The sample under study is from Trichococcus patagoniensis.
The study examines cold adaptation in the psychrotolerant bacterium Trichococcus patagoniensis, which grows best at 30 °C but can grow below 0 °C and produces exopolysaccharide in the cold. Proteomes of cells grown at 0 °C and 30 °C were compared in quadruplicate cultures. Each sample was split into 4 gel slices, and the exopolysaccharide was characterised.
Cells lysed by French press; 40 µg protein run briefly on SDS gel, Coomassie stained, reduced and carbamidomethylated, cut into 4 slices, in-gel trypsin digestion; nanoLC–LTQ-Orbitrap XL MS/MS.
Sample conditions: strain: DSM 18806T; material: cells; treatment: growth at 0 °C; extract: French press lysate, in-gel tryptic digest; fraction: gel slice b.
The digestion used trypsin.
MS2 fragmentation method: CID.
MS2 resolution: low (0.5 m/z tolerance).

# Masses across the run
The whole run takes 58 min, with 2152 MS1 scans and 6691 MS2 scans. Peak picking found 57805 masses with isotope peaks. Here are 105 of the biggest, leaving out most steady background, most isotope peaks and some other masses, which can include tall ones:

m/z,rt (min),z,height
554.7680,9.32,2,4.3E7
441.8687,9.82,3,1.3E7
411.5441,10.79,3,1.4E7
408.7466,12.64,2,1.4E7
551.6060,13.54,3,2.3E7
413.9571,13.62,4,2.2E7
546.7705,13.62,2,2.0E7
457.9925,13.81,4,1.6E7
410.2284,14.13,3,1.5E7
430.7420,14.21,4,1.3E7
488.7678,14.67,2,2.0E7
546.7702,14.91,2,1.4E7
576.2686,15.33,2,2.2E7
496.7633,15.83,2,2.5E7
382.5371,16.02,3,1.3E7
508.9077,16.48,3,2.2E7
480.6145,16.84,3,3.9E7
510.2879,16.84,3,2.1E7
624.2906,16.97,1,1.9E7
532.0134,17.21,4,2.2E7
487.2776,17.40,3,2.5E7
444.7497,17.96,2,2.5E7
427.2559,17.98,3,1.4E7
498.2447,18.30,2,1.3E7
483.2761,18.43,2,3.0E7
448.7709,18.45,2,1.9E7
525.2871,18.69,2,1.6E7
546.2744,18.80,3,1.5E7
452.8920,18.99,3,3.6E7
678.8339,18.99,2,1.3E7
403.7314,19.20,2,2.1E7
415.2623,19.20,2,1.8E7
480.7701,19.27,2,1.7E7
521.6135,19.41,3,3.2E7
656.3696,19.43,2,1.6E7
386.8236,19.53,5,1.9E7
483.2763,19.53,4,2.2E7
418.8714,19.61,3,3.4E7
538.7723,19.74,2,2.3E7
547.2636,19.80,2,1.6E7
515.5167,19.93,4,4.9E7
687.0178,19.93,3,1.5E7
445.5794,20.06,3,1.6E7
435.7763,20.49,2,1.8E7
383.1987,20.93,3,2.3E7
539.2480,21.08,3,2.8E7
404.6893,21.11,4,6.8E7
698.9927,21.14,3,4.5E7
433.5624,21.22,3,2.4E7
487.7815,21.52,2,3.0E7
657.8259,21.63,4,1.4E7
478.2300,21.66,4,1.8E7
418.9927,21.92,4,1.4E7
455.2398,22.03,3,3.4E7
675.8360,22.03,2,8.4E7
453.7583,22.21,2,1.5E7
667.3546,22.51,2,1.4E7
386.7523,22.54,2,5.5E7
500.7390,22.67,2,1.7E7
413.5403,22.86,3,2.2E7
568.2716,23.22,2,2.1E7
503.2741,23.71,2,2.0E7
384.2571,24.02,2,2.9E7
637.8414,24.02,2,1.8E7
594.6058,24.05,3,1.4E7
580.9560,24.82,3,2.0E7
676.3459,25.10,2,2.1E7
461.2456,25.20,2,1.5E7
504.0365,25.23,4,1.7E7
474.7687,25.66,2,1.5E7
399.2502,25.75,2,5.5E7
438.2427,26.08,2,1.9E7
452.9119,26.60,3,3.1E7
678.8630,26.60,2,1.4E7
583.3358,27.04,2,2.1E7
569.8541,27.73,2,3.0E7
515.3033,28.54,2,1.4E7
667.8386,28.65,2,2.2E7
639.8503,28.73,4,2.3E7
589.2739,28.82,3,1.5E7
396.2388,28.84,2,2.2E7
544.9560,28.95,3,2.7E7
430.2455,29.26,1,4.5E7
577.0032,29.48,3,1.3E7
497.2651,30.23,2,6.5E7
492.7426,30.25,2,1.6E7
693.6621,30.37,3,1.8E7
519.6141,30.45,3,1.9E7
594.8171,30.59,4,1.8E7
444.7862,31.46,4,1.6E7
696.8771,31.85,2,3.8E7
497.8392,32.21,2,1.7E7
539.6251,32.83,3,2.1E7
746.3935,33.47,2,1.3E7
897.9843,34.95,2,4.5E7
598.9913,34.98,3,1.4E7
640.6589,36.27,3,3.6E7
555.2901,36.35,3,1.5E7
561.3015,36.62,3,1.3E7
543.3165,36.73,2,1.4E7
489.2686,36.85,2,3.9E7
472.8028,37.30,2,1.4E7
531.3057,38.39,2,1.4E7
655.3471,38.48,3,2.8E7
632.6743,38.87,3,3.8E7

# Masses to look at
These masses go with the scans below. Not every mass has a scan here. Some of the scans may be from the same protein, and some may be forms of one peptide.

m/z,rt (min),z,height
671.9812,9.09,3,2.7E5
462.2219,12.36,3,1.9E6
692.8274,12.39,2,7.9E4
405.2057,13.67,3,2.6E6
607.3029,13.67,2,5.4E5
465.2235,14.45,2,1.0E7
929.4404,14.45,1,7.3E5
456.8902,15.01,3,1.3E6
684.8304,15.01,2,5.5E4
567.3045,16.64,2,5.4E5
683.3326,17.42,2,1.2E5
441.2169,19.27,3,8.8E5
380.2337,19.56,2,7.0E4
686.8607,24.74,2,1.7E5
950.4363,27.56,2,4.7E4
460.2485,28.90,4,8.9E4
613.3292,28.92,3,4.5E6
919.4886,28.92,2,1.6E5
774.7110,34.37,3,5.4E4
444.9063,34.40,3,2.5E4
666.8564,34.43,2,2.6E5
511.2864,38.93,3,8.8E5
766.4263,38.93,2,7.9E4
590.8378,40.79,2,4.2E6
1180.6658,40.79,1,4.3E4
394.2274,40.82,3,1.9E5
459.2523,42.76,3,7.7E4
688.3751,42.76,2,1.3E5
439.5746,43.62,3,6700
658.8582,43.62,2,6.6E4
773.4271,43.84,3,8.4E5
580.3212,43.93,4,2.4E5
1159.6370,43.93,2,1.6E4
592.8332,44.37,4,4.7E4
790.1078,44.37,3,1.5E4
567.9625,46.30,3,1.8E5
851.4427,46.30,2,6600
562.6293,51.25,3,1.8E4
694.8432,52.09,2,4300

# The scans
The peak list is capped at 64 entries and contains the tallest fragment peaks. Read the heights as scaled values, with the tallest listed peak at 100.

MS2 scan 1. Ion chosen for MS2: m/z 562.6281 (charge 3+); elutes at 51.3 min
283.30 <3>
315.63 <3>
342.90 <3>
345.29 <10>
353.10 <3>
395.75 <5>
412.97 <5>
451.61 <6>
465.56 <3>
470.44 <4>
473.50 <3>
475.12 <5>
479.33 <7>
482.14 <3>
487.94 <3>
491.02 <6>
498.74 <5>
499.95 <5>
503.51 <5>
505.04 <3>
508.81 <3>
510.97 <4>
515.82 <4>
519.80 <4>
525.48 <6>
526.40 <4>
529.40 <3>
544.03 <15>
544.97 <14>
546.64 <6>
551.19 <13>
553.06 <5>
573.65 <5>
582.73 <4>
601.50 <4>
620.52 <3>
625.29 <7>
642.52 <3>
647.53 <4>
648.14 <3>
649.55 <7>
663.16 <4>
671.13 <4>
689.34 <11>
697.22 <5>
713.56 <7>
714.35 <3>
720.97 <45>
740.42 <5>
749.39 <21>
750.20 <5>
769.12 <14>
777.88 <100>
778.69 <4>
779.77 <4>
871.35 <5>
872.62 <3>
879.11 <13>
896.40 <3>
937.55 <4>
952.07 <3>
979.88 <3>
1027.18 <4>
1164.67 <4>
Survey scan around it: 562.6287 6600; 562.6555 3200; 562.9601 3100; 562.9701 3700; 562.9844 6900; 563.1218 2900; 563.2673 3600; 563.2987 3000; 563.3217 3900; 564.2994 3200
Annotated peaks: y7(2+) at 395.75 | y11(2+) at 647.53 | y6 at 689.34 | y12(2+) at 720.97 | b6 at 749.39 | b6 M+1 at 750.20 | y13-18(2+) at 769.12 | y13(2+) at 777.88 | b7 at 896.40 | y8 at 937.55 | y10 at 1164.67
Proposed sequence: MNFENLFTPFKIGK
Chance of being right: 0.90

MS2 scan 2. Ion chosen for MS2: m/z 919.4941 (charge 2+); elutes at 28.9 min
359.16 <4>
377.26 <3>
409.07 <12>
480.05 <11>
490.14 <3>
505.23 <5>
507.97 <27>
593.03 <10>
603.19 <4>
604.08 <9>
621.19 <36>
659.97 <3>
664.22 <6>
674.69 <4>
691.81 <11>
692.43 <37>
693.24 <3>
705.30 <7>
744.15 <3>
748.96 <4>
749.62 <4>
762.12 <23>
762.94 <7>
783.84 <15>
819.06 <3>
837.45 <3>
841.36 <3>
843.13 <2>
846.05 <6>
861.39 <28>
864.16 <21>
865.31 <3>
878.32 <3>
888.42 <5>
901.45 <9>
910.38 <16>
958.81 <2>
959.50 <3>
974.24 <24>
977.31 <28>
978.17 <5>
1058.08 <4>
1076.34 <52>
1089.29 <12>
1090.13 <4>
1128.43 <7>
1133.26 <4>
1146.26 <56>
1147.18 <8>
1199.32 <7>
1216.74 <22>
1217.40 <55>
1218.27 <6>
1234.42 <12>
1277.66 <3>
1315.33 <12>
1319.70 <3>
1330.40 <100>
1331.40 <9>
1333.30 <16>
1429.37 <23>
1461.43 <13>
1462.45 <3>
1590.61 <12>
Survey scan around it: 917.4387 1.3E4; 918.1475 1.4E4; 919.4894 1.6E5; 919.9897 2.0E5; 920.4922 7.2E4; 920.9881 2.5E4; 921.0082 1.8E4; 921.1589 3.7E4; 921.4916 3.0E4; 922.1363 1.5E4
Annotated peaks: b4 at 409.07 | a5 at 480.05 | b5-18 at 490.14 | y4 at 505.23 | b5 at 507.97 | a6 at 593.03 | b6-18 at 603.19 | y5 at 604.08 | b6 at 621.19 | a7 at 664.22 | b7 at 692.43 | b7 M+1 at 693.24 | y6 at 705.30 | y7-18 at 744.15 | b8 at 748.96 | y7 at 762.12 | y7 M+1 at 762.94 | y15(2+) at 783.84 | y16(2+) at 841.36 | y8-18 at 843.13 | y8 at 861.39 | b9 at 864.16 | b9 M+1 at 865.31 | p-18(2+) at 910.38 | y9 at 974.24 | b10 at 977.31 | b10 M+1 at 978.17 | b11 at 1076.34 | y10 at 1089.29 | y10 M+1 at 1090.13 | y11-18 at 1128.43 | b12 at 1133.26 | y11 at 1146.26 | y11 M+1 at 1147.18 | y12-18 at 1199.32 | y12 at 1217.40 | y12 M+1 at 1218.27 | b13 at 1234.42 | b14-18 at 1315.33 | y13 at 1330.40 | y13 M+1 at 1331.40 | b14 at 1333.30 | y14 at 1429.37 | b15 at 1461.43 | b15 M+1 at 1462.45 | b16 at 1590.61
Proposed sequence: VGDHVIAGDIVGTVQETK
Chance of being right: 0.99

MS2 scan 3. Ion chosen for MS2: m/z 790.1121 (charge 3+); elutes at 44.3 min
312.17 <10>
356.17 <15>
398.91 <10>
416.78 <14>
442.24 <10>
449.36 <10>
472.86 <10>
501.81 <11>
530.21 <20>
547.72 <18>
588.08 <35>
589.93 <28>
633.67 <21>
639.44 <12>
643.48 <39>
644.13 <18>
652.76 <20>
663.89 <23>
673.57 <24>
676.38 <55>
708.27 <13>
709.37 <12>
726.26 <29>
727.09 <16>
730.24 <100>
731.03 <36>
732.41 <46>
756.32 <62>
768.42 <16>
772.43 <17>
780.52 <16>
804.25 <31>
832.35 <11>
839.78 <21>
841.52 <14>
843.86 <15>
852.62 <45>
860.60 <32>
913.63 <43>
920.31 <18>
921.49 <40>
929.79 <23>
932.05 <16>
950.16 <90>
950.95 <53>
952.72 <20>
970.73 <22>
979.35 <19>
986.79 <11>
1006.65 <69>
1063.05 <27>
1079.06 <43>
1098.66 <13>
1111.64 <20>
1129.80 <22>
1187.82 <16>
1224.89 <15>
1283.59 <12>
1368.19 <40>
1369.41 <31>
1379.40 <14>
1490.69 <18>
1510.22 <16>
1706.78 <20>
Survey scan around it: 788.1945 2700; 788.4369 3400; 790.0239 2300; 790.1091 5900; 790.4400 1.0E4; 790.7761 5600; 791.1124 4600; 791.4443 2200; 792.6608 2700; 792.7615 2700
Annotated peaks: y5 at 530.21 | y6 at 643.48 | y7 at 730.24 | b22(3+) at 732.41 | b15(2+) at 756.32 | y8-17 at 841.52 | b9-18 at 860.60 | b18(2+) at 920.31 | y17(2+) at 921.49 | y9 at 929.79 | y18(2+) at 950.16 | y19(2+) at 1006.65 | y20(2+) at 1063.05 | y21(2+) at 1098.66 | y11 at 1129.80
Proposed sequence: TAALIGHDVTLFEAAKSLGGQLR
Chance of being right: 0.99

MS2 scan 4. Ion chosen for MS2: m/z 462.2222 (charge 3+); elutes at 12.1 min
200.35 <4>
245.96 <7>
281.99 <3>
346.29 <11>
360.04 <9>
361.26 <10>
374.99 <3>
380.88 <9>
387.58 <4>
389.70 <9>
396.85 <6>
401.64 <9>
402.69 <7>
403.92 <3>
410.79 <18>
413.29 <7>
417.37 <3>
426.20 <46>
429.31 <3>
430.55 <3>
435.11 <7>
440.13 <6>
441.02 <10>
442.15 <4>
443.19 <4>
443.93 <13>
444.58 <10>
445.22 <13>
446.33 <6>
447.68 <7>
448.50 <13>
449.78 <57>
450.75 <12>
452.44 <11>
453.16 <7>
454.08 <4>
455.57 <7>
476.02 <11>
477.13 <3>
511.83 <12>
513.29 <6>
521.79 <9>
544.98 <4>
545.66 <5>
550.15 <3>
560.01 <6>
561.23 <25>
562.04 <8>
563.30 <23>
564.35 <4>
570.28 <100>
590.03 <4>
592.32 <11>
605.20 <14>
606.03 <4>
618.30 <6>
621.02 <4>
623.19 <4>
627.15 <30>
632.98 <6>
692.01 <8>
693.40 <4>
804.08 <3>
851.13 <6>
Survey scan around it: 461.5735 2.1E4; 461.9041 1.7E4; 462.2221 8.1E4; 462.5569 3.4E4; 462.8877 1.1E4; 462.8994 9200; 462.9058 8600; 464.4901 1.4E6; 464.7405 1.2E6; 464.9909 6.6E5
Annotated peaks: b2 at 245.96 | y3 at 360.04 | y10(3+) at 380.88 | y9(2+) at 521.79 | b5-18 at 563.30 | b5-18 M+1 at 564.35 | y10(2+) at 570.28 | y11(2+) at 627.15
Proposed sequence: MNPHTPM(ox)VTGQR
Chance of being right: 0.99

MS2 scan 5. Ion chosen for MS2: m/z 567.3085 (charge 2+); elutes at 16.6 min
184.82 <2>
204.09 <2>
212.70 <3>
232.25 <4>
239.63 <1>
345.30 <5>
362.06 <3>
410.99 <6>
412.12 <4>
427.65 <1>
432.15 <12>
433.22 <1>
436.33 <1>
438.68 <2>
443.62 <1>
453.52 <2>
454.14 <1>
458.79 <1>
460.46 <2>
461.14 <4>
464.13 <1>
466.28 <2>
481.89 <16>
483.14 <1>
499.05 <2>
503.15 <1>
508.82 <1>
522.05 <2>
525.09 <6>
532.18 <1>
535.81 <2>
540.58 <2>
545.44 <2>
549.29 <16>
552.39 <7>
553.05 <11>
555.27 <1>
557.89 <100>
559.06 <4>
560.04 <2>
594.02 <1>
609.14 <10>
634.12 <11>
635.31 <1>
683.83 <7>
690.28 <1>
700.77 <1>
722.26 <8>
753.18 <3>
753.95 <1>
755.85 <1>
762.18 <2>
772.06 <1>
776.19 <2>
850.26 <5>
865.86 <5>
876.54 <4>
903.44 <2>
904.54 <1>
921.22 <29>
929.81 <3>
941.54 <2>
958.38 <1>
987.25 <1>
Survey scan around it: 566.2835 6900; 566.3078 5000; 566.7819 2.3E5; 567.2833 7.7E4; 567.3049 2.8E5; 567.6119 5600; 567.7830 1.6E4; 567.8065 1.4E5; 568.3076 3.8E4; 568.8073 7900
Annotated peaks: y4 at 362.06 | b4 at 412.12 | y9(2+) at 461.14 | y5 at 522.05 | b5 at 525.09 | p-18(2+) at 557.89 | y6 at 609.14 | y7 at 722.26 | y8 at 850.26 | y9-18 at 903.44 | y9-18 M+1 at 904.54 | y9 at 921.22
Proposed sequence: IVAQLSC(cam)GTGK
Chance of being right: 0.99

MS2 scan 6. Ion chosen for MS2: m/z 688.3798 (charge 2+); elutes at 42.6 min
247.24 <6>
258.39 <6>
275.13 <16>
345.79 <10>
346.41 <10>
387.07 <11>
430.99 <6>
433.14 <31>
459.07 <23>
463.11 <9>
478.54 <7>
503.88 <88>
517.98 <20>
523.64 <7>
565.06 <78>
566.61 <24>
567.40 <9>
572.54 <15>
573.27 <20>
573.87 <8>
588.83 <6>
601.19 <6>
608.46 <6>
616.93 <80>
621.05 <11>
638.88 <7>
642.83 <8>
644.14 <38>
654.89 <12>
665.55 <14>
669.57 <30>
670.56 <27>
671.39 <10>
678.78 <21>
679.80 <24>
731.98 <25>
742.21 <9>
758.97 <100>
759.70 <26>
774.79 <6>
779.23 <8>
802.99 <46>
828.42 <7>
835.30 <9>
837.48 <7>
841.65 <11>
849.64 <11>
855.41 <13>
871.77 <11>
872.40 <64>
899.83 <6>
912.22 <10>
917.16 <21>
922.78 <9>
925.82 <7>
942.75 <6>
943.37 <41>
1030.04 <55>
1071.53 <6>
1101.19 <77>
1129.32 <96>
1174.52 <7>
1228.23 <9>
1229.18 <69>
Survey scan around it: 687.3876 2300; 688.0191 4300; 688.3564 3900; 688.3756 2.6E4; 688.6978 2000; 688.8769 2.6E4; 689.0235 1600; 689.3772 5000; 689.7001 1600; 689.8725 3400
Annotated peaks: y2 at 275.13 | y3 at 345.79 | b3 at 433.14 | y4 at 459.07 | y9-18(2+) at 463.11 | b4 at 503.88 | y10(2+) at 565.06 | y5 at 573.27 | b5 at 616.93 | y11(2+) at 638.88 | y6 at 644.14 | b6 at 731.98 | y7 at 758.97 | b7 at 802.99 | y8 at 872.40 | b8 at 917.16 | y9 at 943.37 | b9 at 1030.04 | b10 at 1101.19 | y10 at 1129.32 | b11 at 1229.18
Proposed sequence: VFWALDANLAQK
Chance of being right: 0.99

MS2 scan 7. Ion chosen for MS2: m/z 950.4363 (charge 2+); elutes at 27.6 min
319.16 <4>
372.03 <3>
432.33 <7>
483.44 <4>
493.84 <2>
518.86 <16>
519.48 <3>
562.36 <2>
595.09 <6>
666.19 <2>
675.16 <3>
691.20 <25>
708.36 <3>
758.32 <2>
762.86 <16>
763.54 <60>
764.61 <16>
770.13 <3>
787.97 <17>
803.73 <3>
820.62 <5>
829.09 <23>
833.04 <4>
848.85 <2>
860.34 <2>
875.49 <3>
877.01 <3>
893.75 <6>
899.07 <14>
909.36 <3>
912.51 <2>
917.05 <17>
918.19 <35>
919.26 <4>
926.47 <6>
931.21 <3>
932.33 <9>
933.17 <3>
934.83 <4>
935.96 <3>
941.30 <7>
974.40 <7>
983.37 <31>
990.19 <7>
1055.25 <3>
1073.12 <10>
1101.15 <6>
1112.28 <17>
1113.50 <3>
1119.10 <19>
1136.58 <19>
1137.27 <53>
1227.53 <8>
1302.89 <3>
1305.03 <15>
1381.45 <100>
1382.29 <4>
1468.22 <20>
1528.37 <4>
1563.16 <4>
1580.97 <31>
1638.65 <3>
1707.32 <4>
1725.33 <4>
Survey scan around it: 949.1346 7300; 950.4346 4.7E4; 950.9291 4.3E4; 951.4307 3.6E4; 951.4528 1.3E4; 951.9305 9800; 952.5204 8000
Annotated peaks: y3 at 319.16 | b3 at 372.03 | y4 at 432.33 | b4 at 518.86 | y5 at 595.09 | y6 at 666.19 | y13(2+) at 691.20 | y7 at 763.54 | y7 M+1 at 764.61 | b7-18 at 770.13 | b7 at 787.97 | y15(2+) at 829.09 | y16(2+) at 893.75 | b8-18 at 899.07 | y8-17 at 909.36 | b8 at 917.05 | y8 at 926.47 | p-18(2+) at 941.30 | b9 at 974.40 | y9 at 983.37 | y10 at 1112.28 | b10-18 at 1119.10 | b10 at 1137.27 | y11 at 1227.53 | y13 at 1381.45 | y13 M+1 at 1382.29 | b13 at 1468.22 | y14 at 1528.37 | b15 at 1638.65
Proposed sequence: LEEM(ox)PGDEGYPAYLGSR
Chance of being right: 0.99

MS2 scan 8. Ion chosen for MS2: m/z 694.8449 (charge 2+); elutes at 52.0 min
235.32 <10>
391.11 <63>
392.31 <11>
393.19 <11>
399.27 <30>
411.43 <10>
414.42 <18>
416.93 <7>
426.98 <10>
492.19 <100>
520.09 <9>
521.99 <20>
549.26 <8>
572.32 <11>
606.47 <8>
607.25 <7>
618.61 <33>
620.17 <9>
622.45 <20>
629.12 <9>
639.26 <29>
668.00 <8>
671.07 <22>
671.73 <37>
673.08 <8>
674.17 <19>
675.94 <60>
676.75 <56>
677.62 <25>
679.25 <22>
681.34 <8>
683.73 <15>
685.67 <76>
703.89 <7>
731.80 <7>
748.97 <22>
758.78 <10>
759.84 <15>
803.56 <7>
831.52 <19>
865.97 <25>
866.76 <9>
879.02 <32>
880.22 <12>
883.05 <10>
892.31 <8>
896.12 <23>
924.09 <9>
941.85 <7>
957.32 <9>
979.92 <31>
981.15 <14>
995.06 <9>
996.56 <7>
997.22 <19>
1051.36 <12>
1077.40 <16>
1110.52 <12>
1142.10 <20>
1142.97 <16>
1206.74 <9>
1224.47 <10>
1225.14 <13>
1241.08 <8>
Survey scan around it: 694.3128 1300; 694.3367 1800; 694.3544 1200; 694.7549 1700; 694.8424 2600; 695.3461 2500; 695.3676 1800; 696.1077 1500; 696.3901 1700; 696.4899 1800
Annotated peaks: y3 at 391.11 | y3 M+1 at 392.31 | y4 at 492.19 | b4 at 521.99 | y5 at 639.26 | b6 at 748.97 | b7 at 896.12 | b8 at 997.22
Proposed sequence: MNFENLFTPFK via the M+1 peak
Chance of being right: 0.98

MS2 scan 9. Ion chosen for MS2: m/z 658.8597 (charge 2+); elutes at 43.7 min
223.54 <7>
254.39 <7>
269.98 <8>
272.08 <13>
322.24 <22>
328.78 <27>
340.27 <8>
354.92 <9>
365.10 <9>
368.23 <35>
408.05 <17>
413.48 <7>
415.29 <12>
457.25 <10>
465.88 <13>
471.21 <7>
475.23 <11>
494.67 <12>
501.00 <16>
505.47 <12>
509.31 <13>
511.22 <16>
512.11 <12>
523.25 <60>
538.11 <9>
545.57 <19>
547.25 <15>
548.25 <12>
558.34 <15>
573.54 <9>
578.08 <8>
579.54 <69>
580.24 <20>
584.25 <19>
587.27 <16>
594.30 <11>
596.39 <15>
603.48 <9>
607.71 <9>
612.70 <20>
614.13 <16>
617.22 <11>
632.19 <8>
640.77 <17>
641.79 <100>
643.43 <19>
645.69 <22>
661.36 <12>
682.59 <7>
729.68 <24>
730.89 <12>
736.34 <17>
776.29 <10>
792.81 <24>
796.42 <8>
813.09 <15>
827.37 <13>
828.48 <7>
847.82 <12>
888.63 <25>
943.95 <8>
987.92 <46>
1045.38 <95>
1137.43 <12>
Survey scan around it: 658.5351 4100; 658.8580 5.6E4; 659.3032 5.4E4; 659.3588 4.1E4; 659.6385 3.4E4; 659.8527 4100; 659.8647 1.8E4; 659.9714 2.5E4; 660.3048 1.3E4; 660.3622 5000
Annotated peaks: b3 at 272.08 | y2 at 322.24 | b5-18 at 408.05 | y9(2+) or b6-18 at 523.25 | y10(2+) at 579.54 | y6 at 776.29 | y9 at 1045.38
Proposed sequence: SAIGPDMPIIFR
Chance of being right: 0.98

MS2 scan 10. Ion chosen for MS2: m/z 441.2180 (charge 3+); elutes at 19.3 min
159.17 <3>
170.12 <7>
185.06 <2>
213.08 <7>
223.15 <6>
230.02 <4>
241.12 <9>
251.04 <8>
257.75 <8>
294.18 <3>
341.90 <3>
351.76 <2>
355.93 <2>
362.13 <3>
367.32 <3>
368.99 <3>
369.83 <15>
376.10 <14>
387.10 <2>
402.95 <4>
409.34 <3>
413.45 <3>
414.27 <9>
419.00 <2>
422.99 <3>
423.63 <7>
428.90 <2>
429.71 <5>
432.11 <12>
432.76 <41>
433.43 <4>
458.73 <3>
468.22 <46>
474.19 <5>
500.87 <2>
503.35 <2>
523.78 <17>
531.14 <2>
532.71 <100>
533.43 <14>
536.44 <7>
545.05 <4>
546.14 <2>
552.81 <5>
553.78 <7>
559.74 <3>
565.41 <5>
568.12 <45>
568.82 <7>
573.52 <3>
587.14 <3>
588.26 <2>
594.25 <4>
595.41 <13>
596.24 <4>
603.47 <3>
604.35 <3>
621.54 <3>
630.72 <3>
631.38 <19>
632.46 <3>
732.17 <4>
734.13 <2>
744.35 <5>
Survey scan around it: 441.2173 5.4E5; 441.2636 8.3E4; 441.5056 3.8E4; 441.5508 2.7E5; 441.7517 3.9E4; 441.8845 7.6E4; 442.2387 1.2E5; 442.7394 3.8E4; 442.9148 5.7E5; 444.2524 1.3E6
Annotated peaks: y6(2+) at 376.10 | b3 at 387.10 | y7(2+) at 432.76 | y8(2+) at 468.22 | y9-18(2+) at 523.78 | y9(2+) at 532.71 | y10(2+) at 568.12 | y5 at 595.41 | y5 M+1 at 596.24
Proposed sequence: WAEALREM(ox)SGR
Chance of being right: 0.99

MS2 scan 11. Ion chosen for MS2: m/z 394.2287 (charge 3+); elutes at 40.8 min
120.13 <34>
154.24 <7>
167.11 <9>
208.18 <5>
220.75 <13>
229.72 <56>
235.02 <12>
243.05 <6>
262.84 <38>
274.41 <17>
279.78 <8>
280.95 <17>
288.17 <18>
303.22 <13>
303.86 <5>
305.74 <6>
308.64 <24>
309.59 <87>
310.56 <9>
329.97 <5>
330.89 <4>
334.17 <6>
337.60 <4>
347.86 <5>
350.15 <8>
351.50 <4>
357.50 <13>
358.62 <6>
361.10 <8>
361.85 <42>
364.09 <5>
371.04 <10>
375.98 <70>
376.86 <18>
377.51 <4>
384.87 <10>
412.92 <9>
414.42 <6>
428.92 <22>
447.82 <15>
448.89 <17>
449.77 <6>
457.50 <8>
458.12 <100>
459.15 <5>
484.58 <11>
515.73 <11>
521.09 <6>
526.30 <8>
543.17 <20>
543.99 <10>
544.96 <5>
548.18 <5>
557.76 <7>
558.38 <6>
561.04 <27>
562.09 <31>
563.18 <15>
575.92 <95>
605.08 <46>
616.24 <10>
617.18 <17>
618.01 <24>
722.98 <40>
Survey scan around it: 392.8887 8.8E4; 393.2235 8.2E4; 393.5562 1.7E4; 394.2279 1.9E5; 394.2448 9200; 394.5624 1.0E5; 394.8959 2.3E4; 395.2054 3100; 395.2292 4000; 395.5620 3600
Annotated peaks: y5(2+) at 303.22 | y3 at 361.10 | b6(2+) at 361.85 | b4 at 428.92 | y4 at 458.12 | y4 M+1 at 459.15 | y8(2+) at 484.58 | b5 at 575.92 | y5 at 605.08 | b6 at 722.98
Proposed sequence: VIDTFFPITK
Chance of being right: 0.95

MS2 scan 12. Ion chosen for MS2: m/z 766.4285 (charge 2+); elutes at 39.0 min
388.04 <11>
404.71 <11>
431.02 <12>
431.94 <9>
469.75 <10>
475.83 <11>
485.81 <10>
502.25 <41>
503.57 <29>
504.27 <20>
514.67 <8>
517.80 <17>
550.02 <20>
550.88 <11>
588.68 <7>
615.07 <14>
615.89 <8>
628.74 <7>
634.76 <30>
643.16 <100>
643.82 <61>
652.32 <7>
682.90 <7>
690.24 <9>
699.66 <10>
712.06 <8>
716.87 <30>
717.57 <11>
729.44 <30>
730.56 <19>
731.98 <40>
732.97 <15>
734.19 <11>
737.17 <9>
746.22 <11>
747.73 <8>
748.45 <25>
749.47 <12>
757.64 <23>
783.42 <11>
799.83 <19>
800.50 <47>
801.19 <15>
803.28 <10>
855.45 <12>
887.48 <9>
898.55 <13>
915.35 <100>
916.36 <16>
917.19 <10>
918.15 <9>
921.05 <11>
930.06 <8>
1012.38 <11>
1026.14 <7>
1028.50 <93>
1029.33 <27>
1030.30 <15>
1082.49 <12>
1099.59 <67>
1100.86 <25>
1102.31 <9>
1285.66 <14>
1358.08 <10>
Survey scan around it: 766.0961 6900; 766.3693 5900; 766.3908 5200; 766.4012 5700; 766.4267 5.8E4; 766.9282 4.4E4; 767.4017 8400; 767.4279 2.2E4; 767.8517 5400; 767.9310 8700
Relative to scan 6, this peptide measures about 156.10 Da heavier. Recurring here: that scan's b4 and b7. Moved by the same mass: scan 6's y2 to 431.02 (y3 here), y3 to 502.25 (y4 here), y5 to 729.44 (y6 here), y6 to 800.50 (y7 here), y7 to 915.35 (y8 here).
Annotated peaks: y3 at 431.02 | y4 at 502.25 | b4 at 504.27 | y11(2+) at 643.16 | y12(2+) at 716.87 | y6 at 729.44 | p-18(2+) at 757.64 | y7-17 at 783.42 | y7 at 800.50 | b7 at 803.28 | y8 at 915.35 | y8 M+1 at 916.36 | b9-18 at 1012.38 | y9 at 1028.50 | y9 M+1 at 1029.33 | y10-17 at 1082.49 | y10 at 1099.59 | y11 at 1285.66
Proposed sequence: VFWALDANLAQKR
Chance of being right: 0.99

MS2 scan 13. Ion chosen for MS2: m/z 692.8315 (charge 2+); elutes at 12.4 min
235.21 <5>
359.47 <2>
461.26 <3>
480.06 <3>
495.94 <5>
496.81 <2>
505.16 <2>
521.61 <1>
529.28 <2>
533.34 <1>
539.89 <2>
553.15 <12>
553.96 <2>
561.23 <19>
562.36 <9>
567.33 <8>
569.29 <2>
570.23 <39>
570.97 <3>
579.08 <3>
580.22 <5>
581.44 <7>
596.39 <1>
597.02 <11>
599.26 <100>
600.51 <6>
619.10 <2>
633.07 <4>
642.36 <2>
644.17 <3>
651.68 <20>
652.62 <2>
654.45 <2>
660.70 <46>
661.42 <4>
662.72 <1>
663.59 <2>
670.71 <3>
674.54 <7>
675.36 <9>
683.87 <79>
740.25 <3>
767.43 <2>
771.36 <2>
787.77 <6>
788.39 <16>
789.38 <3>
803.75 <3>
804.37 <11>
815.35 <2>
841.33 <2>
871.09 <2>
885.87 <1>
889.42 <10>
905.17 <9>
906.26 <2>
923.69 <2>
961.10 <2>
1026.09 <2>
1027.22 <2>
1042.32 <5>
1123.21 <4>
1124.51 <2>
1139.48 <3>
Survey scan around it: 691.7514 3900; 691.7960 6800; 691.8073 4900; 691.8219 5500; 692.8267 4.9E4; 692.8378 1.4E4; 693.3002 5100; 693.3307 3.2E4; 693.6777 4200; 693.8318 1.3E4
Annotated peaks: y4 at 461.26 | b4 at 495.94 | b4 M+1 at 496.81 | y10-18(2+) at 553.15 | b5-18 at 579.08 | b5-17 at 580.22 | b5 at 597.02 | y11(2+) at 619.10 | p-18(2+) at 683.87 | y7 at 788.39 | y7 M+1 at 789.38 | y8 at 889.42
Proposed sequence: M(ox)NPHTPMVTGQR
Chance of being right: 0.95

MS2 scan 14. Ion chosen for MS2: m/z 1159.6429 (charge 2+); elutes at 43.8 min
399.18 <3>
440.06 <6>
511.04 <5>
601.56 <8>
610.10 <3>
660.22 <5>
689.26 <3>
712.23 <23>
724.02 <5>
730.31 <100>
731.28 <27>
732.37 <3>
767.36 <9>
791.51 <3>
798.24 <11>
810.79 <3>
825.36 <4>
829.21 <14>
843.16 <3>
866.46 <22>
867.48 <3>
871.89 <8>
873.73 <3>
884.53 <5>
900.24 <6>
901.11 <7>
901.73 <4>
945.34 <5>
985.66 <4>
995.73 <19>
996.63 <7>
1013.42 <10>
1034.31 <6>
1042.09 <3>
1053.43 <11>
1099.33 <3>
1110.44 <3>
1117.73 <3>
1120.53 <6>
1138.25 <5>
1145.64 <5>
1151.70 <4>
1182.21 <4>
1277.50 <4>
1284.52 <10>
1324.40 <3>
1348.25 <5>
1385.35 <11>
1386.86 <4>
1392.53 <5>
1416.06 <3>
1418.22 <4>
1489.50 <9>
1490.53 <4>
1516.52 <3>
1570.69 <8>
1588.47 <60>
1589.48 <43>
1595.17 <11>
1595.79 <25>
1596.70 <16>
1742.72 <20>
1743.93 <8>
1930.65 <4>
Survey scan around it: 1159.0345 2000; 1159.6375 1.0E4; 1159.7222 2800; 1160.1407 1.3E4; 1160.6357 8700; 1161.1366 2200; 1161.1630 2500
Annotated peaks: y8-18 at 712.23 | y8 at 730.31 | y8 M+1 at 731.28 | y18(2+) at 798.24 | y9 at 829.21 | y19(2+) or b18(2+) at 871.89 | y10 at 900.24 | y20(2+) at 945.34 | y21(2+) at 995.73 | b21-18(2+) at 1013.42 | b9 at 1034.31 | y22(2+) at 1053.43 | y13 at 1099.33 | y15 at 1284.52 | y16 at 1385.35 | b15 at 1489.50 | b15 M+1 at 1490.53 | b16-18 at 1570.69 | b16 at 1588.47 | b16 M+1 at 1589.48 | y18 at 1595.79 | y18 M+1 at 1596.70 | y19 or b18 at 1742.72
Proposed sequence: VIDTFFPITKGGAAAVPGPFGAGK
Chance of being right: 0.99

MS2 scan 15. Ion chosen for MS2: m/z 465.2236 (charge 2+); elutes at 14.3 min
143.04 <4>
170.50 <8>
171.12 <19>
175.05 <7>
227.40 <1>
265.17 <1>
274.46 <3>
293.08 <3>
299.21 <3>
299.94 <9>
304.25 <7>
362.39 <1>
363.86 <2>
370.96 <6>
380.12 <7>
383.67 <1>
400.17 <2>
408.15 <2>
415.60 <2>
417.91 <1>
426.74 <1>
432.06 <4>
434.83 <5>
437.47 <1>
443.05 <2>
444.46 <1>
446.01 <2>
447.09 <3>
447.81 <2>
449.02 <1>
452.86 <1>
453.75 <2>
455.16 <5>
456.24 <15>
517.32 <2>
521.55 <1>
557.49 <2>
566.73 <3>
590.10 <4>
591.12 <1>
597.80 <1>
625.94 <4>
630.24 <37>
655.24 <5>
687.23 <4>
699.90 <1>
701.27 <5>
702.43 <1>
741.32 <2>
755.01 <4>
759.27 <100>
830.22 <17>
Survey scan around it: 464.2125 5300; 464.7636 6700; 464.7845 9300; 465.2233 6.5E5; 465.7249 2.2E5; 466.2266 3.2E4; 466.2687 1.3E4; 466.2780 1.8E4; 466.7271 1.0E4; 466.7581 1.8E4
Annotated peaks: a2 at 143.04 | b2 at 171.12 | y1 at 175.05 | b3 at 299.94 | y2 at 304.25 | y5(2+) at 380.12 | y6(2+) at 415.60 | p-18(2+) at 456.24 | y4 at 630.24 | y5-18 at 741.32 | y5 at 759.27 | y6 at 830.22
Proposed sequence: VAEYYER
Chance of being right: 0.98

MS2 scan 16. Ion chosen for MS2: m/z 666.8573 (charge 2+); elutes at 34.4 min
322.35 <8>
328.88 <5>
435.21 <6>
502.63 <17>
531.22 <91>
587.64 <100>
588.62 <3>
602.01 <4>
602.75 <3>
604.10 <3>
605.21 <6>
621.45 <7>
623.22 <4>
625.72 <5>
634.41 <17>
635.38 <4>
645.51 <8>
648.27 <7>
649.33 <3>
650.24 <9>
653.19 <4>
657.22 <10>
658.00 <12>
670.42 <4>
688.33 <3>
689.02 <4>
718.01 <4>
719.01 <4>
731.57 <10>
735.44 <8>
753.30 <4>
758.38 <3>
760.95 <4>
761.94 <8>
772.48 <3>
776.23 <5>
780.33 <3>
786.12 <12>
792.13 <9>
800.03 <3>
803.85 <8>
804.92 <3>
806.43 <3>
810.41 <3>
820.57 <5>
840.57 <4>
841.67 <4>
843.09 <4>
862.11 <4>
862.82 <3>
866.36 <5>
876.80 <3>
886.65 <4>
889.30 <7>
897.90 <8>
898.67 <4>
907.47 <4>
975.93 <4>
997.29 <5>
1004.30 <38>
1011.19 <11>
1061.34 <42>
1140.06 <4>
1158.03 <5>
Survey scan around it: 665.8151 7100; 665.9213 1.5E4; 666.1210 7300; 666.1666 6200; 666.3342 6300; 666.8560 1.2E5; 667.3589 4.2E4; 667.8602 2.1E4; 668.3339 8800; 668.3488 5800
Relative to scan 9, the neutral mass is about 16.00 Da heavier. Shifted by that mass, divided by the ion's charge: scan 9's y6 to 792.13, y9 to 1061.34, y10(2+) to 587.64.
Annotated peaks: b4 at 328.88 | y3 at 435.21 | y8(2+) at 502.63 | y9(2+) at 531.22 | y10(2+) at 587.64 | y5 at 645.51 | p-18(2+) at 658.00 | y6 at 792.13 | y7-18 at 889.30 | y8 at 1004.30 | b10 at 1011.19 | y9 at 1061.34
Proposed sequence: SAIGPDM(ox)PIIFR
Chance of being right: 0.99

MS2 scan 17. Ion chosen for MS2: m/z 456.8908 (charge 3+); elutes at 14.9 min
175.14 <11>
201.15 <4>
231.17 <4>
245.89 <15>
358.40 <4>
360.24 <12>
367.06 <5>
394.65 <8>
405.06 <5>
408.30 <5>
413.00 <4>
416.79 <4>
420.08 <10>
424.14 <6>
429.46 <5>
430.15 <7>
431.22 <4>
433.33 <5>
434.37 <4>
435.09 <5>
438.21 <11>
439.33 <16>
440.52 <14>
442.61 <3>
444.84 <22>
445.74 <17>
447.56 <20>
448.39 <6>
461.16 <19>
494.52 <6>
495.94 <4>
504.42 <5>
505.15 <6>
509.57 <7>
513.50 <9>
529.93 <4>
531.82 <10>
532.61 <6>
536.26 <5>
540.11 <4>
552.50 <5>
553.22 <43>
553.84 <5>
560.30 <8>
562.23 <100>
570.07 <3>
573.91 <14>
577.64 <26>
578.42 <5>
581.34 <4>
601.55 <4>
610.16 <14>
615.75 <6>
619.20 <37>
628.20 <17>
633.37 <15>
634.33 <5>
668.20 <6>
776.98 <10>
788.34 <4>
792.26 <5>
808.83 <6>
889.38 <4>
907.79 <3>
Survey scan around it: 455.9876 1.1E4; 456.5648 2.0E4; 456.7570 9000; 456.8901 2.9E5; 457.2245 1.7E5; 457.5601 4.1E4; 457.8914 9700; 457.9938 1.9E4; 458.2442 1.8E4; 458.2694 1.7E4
Compared with scan 4, this peptide measures about 15.99 Da lighter. Recurring here: that scan's y3. Shifted by that mass, divided by the ion's charge: that scan's y10(2+) to 562.23, y11(2+) to 619.20.
Annotated peaks: y1 at 175.14 | y3 at 360.24 | y7(2+) at 394.65 | y4 at 461.16 | a5 or y10-18(2+) at 553.22 | y5 at 560.30 | y10(2+) at 562.23 | b5 at 581.34 | y11(2+) at 619.20 | y7 at 788.34 | y8 at 889.38
Proposed sequence: MNPHTPMVTGQR
Chance of being right: 0.99

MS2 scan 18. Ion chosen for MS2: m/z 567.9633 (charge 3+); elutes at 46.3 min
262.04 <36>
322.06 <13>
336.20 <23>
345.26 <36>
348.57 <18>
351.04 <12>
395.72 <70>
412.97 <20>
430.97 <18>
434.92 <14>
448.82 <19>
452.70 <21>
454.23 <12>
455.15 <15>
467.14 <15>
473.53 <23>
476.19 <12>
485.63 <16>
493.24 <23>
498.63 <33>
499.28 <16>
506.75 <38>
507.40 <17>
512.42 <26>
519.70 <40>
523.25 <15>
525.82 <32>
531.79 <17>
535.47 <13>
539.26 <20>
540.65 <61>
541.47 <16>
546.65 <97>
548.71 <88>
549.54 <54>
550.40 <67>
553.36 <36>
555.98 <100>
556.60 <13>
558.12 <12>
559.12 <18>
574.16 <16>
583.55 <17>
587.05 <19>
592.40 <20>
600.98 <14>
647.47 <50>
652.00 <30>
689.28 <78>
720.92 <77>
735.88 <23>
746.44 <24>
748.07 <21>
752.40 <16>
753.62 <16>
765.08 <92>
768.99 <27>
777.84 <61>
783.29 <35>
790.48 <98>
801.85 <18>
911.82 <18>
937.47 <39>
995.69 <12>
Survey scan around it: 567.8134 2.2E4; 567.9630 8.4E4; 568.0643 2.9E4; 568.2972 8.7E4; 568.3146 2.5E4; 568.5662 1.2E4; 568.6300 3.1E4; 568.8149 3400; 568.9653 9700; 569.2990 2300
Against scan 1, the neutral mass is about 16.01 Da heavier. Shared peaks include scan 1's y6, y7(2+), y8, y11(2+), y12(2+) and y13(2+). Moved by the same mass: scan 1's b6 to 765.08.
Annotated peaks: b2 at 262.04 | y9(3+) at 351.04 | y7(2+) at 395.72 | b8(2+) at 507.40 | y9(2+) at 525.82 | b9-18(2+) at 546.65 | b9(2+) at 555.98 | y5 at 592.40 | y11(2+) at 647.47 | b5 at 652.00 | y6 at 689.28 | y12(2+) at 720.92 | b6 at 765.08 | y13(2+) at 777.84 | y7 at 790.48 | y8 at 937.47
Proposed sequence: M(ox)NFENLFTPFKIGK
Chance of being right: 0.99

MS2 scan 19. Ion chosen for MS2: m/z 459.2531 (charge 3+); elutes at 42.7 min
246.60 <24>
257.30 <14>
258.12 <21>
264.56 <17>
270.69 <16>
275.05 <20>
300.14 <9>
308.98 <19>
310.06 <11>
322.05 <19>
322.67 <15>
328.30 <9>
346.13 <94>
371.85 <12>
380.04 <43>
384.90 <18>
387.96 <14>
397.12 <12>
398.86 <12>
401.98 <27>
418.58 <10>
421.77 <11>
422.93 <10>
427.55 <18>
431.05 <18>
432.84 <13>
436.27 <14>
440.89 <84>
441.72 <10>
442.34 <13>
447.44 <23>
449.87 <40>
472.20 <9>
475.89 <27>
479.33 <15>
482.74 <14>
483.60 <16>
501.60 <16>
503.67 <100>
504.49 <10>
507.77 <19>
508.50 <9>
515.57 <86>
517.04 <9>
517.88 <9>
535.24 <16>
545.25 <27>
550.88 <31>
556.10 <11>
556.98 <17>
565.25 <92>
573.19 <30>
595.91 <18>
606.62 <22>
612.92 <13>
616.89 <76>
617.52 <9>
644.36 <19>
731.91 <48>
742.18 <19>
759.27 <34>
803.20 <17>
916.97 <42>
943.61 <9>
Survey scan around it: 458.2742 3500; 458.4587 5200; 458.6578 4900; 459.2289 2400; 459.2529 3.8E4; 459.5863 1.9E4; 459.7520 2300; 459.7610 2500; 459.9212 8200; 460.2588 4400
Same neutral mass as scan 6, at another charge and at about the same time. Shared peaks include that scan's b7, y2, y3, y5, y6, y7 and y10(2+).
Annotated peaks: y2 at 275.05 | y6(2+) at 322.67 | y3 at 346.13 | y7(2+) at 380.04 | y9(2+) at 472.20 | b9(2+) at 515.57 | b10(2+) at 550.88 | y10(2+) at 565.25 | y5 at 573.19 | y6 at 644.36 | y7 at 759.27 | b7 at 803.20
Proposed sequence: VFWALDANLAQK
Chance of being right: 0.99

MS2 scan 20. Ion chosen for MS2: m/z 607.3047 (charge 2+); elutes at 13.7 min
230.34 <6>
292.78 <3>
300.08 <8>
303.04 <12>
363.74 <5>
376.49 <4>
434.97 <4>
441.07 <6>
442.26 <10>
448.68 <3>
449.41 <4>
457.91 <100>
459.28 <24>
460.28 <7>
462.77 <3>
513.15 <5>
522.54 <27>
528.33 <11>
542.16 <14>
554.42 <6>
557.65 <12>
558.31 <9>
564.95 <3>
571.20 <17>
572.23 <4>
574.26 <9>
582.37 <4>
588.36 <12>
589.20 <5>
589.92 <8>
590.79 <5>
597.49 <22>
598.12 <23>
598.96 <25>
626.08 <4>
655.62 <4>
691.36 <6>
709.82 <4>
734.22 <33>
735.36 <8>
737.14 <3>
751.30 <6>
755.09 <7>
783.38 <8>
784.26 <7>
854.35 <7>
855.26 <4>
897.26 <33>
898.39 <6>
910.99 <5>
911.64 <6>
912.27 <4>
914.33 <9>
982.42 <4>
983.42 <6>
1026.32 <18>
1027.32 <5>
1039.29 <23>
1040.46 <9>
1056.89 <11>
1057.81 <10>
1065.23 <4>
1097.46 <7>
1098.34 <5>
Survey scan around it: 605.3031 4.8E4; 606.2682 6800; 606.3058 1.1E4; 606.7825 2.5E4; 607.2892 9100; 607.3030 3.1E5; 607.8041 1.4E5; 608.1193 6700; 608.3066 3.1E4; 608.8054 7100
Compared with scan 15, this peptide measures about 284.16 Da heavier. The peaks in common include scan 15's b3. Moved by the same mass, divided by the ion's charge: that scan's y1 to 459.28 (y4 here), y2 to 588.36 (y5 here), y4 to 914.33 (y7 here), y5(2+) to 522.54 (y8(2+) here), y6(2+) to 557.65 (y9(2+) here).
Annotated peaks: b3 at 300.08 | y3 at 303.04 | y4-17 at 442.26 | y7(2+) at 457.91 | y4 at 459.28 | y4 M+1 at 460.28 | y8(2+) at 522.54 | y9(2+) at 557.65 | y5-17 at 571.20 | y5-17 M+1 at 572.23 | y5 at 588.36 | y5 M+1 at 589.20 | p-18(2+) at 598.12 | b5 at 626.08 | y6-17 at 734.22 | y6-17 M+1 at 735.36 | b6-18 at 737.14 | y6 at 751.30 | b6 at 755.09 | y7-17 at 897.26 | y7-17 M+1 at 898.39 | y7 at 914.33 | b8 at 982.42 | y8-17 at 1026.32 | y8-17 M+1 at 1027.32 | b9 at 1039.29 | b9 M+1 at 1040.46 | y9-17 at 1097.46 | y9-17 M+1 at 1098.34
Proposed sequence: VAEYYERAGR
Chance of being right: 0.99

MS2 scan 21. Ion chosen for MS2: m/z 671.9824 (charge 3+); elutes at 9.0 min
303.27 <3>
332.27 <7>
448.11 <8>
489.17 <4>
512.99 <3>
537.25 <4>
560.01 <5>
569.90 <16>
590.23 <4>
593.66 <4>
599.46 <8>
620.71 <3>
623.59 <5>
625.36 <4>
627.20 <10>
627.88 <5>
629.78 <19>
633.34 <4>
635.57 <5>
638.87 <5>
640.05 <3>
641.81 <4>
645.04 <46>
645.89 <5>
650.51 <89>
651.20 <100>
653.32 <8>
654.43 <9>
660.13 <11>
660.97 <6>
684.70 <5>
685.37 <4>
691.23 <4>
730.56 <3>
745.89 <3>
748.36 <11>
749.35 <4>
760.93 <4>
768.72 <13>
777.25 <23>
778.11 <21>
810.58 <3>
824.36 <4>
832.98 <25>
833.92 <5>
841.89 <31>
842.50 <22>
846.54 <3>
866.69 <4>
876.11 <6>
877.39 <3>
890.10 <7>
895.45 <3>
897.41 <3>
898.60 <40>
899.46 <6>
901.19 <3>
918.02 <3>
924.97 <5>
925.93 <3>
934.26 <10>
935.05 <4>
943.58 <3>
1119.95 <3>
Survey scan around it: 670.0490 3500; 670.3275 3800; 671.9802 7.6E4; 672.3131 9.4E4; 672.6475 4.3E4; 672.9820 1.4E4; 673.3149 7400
Annotated peaks: no ion series assigned
Proposed sequence: unassigned

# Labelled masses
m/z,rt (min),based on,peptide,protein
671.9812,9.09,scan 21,not assigned,-
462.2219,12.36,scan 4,MNPHTPM(ox)VTGQR,atpA
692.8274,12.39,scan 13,M(ox)NPHTPMVTGQR,atpA
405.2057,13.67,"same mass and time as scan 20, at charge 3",VAEYYERAGR,atpA
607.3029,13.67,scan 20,VAEYYERAGR,atpA
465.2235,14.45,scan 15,VAEYYER,atpA
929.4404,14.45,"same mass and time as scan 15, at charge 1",VAEYYER,atpA
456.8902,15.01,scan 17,MNPHTPMVTGQR,atpA
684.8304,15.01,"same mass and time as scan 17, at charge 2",MNPHTPMVTGQR,atpA
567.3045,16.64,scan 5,IVAQLSC(cam)GTGK,"2,4-dienoyl-CoA reductase-like NADH-dependent reductase (Old Yellow Enzyme family) (A0A2T5IEG9)"
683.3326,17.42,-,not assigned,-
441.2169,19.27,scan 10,WAEALREM(ox)SGR,atpA
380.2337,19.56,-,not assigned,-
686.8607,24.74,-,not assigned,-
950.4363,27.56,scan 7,LEEM(ox)PGDEGYPAYLGSR,atpA
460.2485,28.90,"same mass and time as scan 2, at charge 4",VGDHVIAGDIVGTVQETK,atpA
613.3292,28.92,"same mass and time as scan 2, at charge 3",VGDHVIAGDIVGTVQETK,atpA
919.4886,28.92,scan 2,VGDHVIAGDIVGTVQETK,atpA
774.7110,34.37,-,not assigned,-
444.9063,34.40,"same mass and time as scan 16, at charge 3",SAIGPDM(ox)PIIFR,"2,4-dienoyl-CoA reductase-like NADH-dependent reductase (Old Yellow Enzyme family) (A0A2T5IEG9)"
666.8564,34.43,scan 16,SAIGPDM(ox)PIIFR,"2,4-dienoyl-CoA reductase-like NADH-dependent reductase (Old Yellow Enzyme family) (A0A2T5IEG9)"
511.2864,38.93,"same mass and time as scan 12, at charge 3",VFWALDANLAQKR,atpA
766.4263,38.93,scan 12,VFWALDANLAQKR,atpA
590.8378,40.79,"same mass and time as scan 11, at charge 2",VIDTFFPITK,atpA
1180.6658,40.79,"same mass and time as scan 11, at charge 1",VIDTFFPITK,atpA
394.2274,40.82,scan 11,VIDTFFPITK,atpA
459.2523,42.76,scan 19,VFWALDANLAQK,atpA
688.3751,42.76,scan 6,VFWALDANLAQK,atpA
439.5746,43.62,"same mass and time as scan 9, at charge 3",SAIGPDMPIIFR,"2,4-dienoyl-CoA reductase-like NADH-dependent reductase (Old Yellow Enzyme family) (A0A2T5IEG9)"
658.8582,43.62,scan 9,SAIGPDMPIIFR,"2,4-dienoyl-CoA reductase-like NADH-dependent reductase (Old Yellow Enzyme family) (A0A2T5IEG9)"
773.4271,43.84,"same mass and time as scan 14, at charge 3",VIDTFFPITKGGAAAVPGPFGAGK,atpA
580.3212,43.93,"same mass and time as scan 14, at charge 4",VIDTFFPITKGGAAAVPGPFGAGK,atpA
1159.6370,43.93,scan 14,VIDTFFPITKGGAAAVPGPFGAGK,atpA
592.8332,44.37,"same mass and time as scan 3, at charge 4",TAALIGHDVTLFEAAKSLGGQLR,"2,4-dienoyl-CoA reductase-like NADH-dependent reductase (Old Yellow Enzyme family) (A0A2T5IEG9)"
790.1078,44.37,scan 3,TAALIGHDVTLFEAAKSLGGQLR,"2,4-dienoyl-CoA reductase-like NADH-dependent reductase (Old Yellow Enzyme family) (A0A2T5IEG9)"
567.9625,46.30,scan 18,M(ox)NFENLFTPFKIGK,"2,4-dienoyl-CoA reductase-like NADH-dependent reductase (Old Yellow Enzyme family) (A0A2T5IEG9)"
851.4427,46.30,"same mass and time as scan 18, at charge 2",M(ox)NFENLFTPFKIGK,"2,4-dienoyl-CoA reductase-like NADH-dependent reductase (Old Yellow Enzyme family) (A0A2T5IEG9)"
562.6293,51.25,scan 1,MNFENLFTPFKIGK,"2,4-dienoyl-CoA reductase-like NADH-dependent reductase (Old Yellow Enzyme family) (A0A2T5IEG9)"
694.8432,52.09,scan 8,MNFENLFTPFK via the M+1 peak,"2,4-dienoyl-CoA reductase-like NADH-dependent reductase (Old Yellow Enzyme family) (A0A2T5IEG9)"

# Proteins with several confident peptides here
- Scans 1, 3, 5, 8, 9, 16 and 18: 5 peptides of 2,4-dienoyl-CoA reductase-like NADH-dependent reductase (Old Yellow Enzyme family) (C8U37_11831, A0A2T5IEG9). These scans cover residues 1-14, 99-109, 211-222 and 400-422 of its 644 residues.
- Scans 2, 4, 6, 7, 10, 11, 12, 13, 14, 15, 17, 19 and 20: 10 peptides of V-type ATP synthase alpha chain (atpA, A0A2T5IRF4). These scans cover residues 126-143, 203-238, 334-371 and 411-423 of its 594 residues.